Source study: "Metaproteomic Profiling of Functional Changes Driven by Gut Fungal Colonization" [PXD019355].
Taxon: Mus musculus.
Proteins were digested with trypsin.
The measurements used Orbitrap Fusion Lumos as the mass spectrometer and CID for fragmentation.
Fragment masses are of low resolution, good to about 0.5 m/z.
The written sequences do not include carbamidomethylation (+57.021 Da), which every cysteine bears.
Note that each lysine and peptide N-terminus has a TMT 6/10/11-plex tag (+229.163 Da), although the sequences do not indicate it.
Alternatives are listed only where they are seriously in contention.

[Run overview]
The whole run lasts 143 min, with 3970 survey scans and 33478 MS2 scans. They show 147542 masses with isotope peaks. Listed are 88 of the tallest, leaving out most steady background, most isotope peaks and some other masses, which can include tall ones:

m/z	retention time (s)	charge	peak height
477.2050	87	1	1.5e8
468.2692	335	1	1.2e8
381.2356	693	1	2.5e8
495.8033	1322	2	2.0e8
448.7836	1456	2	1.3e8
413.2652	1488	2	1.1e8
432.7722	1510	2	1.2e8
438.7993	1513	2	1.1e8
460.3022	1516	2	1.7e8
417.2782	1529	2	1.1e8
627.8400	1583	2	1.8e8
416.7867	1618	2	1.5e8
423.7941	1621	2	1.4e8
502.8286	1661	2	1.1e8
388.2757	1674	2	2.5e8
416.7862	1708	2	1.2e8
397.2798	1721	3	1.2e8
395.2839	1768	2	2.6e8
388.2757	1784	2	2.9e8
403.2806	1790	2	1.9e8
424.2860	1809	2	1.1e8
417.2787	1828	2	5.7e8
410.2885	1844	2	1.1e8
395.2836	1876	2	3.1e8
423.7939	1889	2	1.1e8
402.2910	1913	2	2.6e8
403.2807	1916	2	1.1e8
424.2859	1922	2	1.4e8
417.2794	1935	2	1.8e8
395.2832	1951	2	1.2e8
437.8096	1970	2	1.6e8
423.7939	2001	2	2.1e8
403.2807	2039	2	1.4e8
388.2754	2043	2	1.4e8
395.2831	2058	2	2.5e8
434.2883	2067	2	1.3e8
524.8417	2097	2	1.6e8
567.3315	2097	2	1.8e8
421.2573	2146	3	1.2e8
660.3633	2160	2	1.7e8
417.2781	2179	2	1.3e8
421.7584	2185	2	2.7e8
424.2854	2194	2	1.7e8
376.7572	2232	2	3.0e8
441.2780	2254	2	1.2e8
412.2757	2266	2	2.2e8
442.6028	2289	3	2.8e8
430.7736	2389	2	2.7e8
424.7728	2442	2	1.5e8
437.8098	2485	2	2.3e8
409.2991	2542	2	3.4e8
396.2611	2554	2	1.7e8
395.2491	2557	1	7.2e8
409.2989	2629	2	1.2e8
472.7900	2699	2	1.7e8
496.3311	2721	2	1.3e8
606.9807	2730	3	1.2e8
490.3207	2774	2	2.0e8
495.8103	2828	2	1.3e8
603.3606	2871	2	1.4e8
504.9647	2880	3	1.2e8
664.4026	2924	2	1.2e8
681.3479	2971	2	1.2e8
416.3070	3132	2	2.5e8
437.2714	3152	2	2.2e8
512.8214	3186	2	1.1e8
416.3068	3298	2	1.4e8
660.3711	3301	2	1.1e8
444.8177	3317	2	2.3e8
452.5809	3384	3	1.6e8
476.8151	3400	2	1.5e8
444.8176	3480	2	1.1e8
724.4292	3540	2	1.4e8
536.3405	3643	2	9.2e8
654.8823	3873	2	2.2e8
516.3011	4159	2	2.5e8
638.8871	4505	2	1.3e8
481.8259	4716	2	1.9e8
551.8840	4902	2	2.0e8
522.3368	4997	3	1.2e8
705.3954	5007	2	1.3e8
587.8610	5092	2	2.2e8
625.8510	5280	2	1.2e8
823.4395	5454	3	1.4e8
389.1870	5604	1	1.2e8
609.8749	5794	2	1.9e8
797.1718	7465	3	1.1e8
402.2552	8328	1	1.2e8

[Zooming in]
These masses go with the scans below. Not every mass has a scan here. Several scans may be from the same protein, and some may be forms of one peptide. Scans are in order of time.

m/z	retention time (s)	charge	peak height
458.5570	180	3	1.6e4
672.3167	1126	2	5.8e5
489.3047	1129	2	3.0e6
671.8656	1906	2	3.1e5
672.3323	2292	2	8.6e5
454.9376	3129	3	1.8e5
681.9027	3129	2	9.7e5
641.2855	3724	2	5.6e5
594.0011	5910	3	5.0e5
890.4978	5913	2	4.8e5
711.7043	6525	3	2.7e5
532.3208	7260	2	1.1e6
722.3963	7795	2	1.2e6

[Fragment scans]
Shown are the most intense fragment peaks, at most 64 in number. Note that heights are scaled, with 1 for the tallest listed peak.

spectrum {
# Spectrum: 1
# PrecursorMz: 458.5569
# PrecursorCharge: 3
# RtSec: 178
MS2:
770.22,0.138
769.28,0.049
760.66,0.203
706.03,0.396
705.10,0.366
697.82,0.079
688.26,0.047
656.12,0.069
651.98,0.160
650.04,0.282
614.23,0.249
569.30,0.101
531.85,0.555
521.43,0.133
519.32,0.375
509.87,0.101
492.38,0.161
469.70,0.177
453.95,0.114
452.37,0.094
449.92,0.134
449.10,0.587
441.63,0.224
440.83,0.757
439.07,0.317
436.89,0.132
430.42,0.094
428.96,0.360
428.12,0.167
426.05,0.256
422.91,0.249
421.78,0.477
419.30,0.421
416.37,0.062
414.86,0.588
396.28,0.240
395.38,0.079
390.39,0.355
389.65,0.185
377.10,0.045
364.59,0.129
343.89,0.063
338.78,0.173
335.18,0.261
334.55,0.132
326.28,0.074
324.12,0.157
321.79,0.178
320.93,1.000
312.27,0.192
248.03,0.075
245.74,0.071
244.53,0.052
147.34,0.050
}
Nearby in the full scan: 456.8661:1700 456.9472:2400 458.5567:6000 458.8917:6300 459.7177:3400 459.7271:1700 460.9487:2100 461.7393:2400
Labelled peaks: none made
Candidate: no peptide assigned

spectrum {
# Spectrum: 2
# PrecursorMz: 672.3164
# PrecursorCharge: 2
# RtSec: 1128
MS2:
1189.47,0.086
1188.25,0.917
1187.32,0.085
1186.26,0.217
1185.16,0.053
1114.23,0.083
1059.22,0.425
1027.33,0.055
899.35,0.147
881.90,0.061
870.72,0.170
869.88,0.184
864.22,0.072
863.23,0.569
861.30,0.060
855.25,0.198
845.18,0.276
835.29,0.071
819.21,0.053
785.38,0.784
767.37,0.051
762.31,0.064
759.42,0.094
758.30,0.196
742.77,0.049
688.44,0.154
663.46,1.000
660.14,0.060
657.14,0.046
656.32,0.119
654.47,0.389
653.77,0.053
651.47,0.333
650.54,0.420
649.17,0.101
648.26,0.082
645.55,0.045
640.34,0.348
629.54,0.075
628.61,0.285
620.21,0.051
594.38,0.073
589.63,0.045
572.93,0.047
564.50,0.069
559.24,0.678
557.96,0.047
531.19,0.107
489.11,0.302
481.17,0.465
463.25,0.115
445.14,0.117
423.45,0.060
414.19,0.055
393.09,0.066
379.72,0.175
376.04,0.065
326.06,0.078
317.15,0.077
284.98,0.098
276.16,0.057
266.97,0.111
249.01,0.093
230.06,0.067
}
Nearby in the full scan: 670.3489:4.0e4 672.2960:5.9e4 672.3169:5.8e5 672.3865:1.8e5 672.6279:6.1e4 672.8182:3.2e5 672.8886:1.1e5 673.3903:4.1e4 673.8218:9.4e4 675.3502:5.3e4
Labelled peaks:
  663.46 parent-18^2
  863.23 b7
  481.17 y4
  489.11 b3
  845.18 b7-18
  855.25 y8
  266.97 y2-18
  284.98 y2
  326.06 y6-18^2
  317.15 b1
  864.22 b7 iso1
  835.29 a7
  762.31 b6
  1027.33 y10
Candidate: SGDGESTPVEH 0.98

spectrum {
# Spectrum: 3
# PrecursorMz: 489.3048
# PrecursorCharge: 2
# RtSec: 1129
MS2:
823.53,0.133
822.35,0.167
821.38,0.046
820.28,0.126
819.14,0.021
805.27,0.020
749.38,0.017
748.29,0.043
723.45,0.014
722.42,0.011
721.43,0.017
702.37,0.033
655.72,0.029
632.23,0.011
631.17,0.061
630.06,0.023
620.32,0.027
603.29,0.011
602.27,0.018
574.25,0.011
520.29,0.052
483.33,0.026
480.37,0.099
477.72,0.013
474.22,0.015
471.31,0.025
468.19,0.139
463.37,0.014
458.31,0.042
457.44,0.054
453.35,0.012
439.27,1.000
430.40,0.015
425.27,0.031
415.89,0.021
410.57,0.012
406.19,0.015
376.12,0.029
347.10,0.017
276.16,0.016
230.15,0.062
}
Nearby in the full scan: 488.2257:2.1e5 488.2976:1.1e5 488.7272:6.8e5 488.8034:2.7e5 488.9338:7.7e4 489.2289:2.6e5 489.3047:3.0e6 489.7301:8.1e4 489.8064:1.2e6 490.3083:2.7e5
Labelled peaks: none made
Candidate: unknown

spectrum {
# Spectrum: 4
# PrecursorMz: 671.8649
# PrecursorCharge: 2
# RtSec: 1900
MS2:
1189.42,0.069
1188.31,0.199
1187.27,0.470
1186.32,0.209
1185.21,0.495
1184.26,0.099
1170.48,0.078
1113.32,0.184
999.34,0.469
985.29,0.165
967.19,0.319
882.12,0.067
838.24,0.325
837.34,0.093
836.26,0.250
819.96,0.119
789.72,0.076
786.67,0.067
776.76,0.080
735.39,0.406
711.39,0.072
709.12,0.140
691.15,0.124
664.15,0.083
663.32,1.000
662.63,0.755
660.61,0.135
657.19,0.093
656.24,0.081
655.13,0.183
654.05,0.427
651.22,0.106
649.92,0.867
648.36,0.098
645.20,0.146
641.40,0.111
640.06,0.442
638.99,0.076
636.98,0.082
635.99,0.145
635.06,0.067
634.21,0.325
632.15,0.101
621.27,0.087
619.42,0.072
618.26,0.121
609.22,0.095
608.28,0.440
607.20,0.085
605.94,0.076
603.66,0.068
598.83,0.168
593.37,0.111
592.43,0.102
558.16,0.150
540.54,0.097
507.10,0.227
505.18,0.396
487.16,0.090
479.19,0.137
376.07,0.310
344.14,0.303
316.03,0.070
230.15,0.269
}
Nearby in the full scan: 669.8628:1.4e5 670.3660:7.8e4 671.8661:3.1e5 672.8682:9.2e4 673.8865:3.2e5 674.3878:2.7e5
Labelled peaks:
  662.63 parent-18^2
  999.34 y6
  608.28 b3
  735.39 y4
  505.18 y2
  634.21 y3
  838.24 b5
  967.19 b6
  376.07 y1
  344.14 b1
  836.26 y5
  507.10 b2
  709.12 b4
  479.19 a2
  691.15 b4-18
  609.22 b3 iso1
  837.34 y5 iso1
  487.16 y2-18
  316.03 a1
  635.06 y3 iso1
Candidate: NYTTEEK 0.99

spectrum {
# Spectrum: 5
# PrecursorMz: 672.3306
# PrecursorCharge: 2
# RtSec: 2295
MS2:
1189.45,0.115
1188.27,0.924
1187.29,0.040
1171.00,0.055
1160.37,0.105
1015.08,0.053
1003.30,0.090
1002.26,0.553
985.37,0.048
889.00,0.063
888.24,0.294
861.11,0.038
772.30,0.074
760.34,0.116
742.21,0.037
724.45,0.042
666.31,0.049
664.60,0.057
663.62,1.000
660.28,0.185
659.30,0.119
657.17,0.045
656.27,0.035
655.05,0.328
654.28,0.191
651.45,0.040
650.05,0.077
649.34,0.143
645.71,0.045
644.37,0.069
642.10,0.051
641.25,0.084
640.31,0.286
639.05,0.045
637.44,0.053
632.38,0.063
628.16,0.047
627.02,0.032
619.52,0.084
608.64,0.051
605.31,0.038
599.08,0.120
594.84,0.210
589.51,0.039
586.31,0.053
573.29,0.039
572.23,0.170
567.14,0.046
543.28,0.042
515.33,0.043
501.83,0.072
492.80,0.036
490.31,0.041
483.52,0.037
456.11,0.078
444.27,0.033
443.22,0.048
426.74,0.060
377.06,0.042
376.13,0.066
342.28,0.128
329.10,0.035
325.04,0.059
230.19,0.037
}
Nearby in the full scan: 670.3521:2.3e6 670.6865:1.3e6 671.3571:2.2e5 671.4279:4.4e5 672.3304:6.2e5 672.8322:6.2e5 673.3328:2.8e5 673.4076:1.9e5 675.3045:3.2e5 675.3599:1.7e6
Labelled peaks:
  663.62 parent-18^2
  1002.26 b7
  888.24 b6
  572.23 b3
  659.30 b4
  760.34 b5
  1003.30 b7 iso1
  456.11 y3
  772.30 y6
  443.22 b2
  985.37 b7-17
  567.14 y4-17
  573.29 b3 iso1
  329.10 b1
Candidate: VNESTQNWH 0.99

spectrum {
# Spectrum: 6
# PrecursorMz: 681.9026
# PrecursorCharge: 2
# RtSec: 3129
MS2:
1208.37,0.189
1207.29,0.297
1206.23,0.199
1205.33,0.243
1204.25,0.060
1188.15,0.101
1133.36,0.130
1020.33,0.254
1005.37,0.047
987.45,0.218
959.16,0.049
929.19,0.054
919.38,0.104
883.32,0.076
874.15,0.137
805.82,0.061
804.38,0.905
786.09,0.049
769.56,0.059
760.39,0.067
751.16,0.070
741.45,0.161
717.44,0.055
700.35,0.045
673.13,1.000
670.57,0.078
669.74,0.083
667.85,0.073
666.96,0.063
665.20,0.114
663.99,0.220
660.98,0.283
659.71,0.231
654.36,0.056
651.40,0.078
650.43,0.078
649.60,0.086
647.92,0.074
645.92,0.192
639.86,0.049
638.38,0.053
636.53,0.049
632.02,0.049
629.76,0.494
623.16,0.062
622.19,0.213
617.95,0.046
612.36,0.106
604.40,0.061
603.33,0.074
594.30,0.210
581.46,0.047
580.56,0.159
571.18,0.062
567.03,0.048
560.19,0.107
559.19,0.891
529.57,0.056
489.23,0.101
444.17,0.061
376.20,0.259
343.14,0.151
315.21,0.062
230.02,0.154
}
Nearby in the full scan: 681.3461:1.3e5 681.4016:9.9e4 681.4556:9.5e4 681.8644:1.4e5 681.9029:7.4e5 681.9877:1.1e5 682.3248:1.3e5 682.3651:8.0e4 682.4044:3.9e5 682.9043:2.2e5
Labelled peaks:
  673.13 parent-18^2
  804.38 y5
  559.19 b3
  376.20 y1
  1020.33 y7
  987.45 b7
  343.14 b1
  560.19 b3 iso1
  919.38 y6
  489.23 y2
  603.33 y3
  760.39 b5
  315.21 a1
  444.17 b2
  717.44 y4
  700.35 y4-17
Candidate: LTDSNNIK 0.99

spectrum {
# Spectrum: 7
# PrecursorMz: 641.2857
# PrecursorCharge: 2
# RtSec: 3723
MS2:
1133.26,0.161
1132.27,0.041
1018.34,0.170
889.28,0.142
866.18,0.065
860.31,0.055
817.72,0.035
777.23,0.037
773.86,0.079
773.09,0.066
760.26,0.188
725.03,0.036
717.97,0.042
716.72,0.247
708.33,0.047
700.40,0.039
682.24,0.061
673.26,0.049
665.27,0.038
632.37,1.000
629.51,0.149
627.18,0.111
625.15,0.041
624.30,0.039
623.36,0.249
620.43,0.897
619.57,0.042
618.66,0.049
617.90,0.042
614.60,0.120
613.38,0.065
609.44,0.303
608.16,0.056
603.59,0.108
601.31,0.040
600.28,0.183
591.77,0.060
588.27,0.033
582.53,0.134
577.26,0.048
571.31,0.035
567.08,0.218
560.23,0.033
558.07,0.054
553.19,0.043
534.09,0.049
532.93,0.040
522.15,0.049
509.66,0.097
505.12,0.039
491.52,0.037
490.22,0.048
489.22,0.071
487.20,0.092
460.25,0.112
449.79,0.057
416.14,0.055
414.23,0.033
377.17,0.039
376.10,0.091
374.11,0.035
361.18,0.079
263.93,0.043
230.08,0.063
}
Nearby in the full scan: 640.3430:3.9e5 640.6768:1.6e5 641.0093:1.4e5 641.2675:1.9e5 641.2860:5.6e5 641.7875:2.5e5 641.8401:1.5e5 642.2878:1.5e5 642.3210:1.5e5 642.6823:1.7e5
Labelled peaks:
  632.37 parent-18^2
  760.26 b5
  600.28 b4
  1018.34 b7
  889.28 b6
  487.20 b3
  376.10 y3-17
  866.18 y7
  682.24 y5
  416.14 b2
  522.15 y4
  263.93 y2
  601.31 b4 iso1
  505.12 y4-17
  777.23 y6-18
Candidate: EGALCEENM 0.99

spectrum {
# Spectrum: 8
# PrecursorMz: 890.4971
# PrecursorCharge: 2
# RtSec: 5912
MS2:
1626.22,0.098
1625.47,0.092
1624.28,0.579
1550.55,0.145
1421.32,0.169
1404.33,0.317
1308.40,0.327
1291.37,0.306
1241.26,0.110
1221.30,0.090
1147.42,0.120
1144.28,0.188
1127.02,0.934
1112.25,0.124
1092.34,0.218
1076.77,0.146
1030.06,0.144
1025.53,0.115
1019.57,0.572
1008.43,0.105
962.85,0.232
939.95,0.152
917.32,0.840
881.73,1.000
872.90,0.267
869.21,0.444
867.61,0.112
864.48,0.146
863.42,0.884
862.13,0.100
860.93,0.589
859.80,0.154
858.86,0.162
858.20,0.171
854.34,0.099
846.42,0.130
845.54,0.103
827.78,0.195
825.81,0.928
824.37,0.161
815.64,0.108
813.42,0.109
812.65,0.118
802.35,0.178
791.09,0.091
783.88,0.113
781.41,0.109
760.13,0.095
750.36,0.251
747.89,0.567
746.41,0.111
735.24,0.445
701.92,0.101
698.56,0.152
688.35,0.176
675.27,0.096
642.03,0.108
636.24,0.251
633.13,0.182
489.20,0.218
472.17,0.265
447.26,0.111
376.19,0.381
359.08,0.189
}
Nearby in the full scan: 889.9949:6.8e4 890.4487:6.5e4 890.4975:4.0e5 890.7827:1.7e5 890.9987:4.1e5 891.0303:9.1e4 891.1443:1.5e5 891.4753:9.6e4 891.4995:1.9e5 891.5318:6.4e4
Labelled peaks:
  881.73 parent-18^2
  863.42 y5
  917.32 b6
  376.19 y1
  1308.40 y9
  1291.37 b9
  472.17 b2
  636.24 y3
  750.36 y4
  1092.34 y7
  489.20 y2
  359.08 b1
  1144.28 b8
  802.35 b5
  688.35 b4
  864.48 y5 iso1
  846.42 y5-17
Candidate: ELSENDLNFIK 0.99

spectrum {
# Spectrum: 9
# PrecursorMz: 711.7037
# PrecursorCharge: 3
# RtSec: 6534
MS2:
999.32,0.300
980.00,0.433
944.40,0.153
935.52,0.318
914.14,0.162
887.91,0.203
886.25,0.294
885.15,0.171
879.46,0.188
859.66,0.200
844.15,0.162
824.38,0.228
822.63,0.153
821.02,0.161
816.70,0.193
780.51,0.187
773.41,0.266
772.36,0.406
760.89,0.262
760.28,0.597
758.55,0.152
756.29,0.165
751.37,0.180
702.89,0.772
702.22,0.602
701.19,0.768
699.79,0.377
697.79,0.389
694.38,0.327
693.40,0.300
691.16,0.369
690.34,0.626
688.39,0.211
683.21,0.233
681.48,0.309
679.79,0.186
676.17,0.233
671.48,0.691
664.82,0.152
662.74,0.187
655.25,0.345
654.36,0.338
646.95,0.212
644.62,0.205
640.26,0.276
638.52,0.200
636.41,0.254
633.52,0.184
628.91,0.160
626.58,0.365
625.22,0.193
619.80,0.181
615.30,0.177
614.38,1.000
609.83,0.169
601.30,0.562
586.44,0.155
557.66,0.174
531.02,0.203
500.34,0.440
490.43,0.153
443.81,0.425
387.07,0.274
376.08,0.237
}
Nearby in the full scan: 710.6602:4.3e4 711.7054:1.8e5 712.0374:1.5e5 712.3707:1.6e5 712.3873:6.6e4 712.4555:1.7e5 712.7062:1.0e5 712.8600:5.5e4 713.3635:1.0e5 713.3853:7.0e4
Labelled peaks:
  614.38 y6
  701.19 y7
  760.28 b12^2
  601.30 b9^2
  980.00 b17^2
  772.36 y8
  935.52 b16-18^2
  681.48 b10^2
  999.32 b7
  886.25 b6
  683.21 y7-18
  887.91 b15^2
  780.51 y15^2
  615.30 y6 iso1
  944.40 b16^2
Candidate: CALQALIDSCASPASLAR 0.90

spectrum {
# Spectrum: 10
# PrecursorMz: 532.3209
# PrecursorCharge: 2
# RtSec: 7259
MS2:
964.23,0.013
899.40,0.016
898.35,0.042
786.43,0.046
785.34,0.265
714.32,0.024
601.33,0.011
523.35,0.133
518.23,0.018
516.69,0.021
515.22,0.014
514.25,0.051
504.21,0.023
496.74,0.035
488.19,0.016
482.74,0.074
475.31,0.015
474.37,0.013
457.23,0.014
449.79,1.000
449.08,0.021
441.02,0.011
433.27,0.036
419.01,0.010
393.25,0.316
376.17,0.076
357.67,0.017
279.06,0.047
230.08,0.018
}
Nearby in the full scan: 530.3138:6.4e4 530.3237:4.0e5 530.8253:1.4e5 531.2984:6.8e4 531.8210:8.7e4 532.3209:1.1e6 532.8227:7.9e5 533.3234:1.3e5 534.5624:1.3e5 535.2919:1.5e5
Labelled peaks:
  785.34 b7
  523.35 parent-18^2
  514.25 b4
  279.06 y2
  786.43 b7 iso1
  898.35 b8
  714.32 b6
  899.40 b8 iso1
  457.23 b3
  515.22 b4 iso1
Candidate: GAVGSLALF 0.99

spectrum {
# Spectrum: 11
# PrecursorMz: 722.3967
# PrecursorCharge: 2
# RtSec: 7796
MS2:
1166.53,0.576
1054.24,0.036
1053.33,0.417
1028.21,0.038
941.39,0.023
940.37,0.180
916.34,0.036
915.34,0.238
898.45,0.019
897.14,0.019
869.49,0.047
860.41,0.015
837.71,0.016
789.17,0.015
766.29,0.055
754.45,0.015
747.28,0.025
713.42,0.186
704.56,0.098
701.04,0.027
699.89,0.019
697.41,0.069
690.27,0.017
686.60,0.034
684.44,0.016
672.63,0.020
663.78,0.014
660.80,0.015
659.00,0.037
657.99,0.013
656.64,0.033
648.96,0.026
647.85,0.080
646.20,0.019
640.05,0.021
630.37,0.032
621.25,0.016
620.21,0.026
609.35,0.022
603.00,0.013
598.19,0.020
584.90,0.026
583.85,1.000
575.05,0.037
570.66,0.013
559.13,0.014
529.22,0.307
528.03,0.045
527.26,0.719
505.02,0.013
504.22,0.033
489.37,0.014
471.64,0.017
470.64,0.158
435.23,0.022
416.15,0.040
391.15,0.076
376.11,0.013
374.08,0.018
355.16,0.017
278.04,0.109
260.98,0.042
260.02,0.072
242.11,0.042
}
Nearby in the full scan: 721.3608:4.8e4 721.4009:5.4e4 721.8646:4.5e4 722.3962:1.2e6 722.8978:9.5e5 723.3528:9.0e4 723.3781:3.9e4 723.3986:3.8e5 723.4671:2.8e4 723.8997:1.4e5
Labelled peaks:
  1166.53 b9
  1053.33 b8
  529.22 b2
  915.34 y9
  713.42 parent-18^2
  940.37 b7
  278.04 y2
  391.15 y3
  260.02 y2-18
  697.41 b4
  869.49 b6
  416.15 b1
  916.34 y9 iso1
  1054.24 b8 iso1
  504.22 y4
  747.28 y7
  941.39 b7 iso1
  598.19 a3
Candidate: WLPAGDALLQM 0.99

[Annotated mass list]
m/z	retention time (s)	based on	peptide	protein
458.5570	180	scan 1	no label	-
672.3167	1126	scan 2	SGDGESTPVEH	Cyfip1
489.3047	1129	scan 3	no label	-
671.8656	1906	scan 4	NYTTEEK	Cyfip1
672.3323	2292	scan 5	VNESTQNWH	Cnn1
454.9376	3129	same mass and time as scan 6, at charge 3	LTDSNNIK	Kars1
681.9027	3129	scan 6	LTDSNNIK	Kars1
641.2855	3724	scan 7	EGALCEENM	Eef2
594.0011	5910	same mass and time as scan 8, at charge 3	ELSENDLNFIK	Eef2
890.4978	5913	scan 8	ELSENDLNFIK	Eef2
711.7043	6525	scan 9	CALQALIDSCASPASLAR	Dnpep
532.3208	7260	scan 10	GAVGSLALF	Mgst3
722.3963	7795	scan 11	WLPAGDALLQM	Eef2

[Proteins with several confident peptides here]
- Scans 2 and 4: 2 peptides of Cytoplasmic FMR1-interacting protein 1 (Cyfip1, Q7TMB8). These scans cover residues 442-448 and 1228-1238 of its 1253 residues.
- Scans 7, 8 and 11: 3 peptides of Elongation factor 2 (Eef2, P58252). These scans cover residues 80-90, 343-353 and 689-697 of its 858 residues.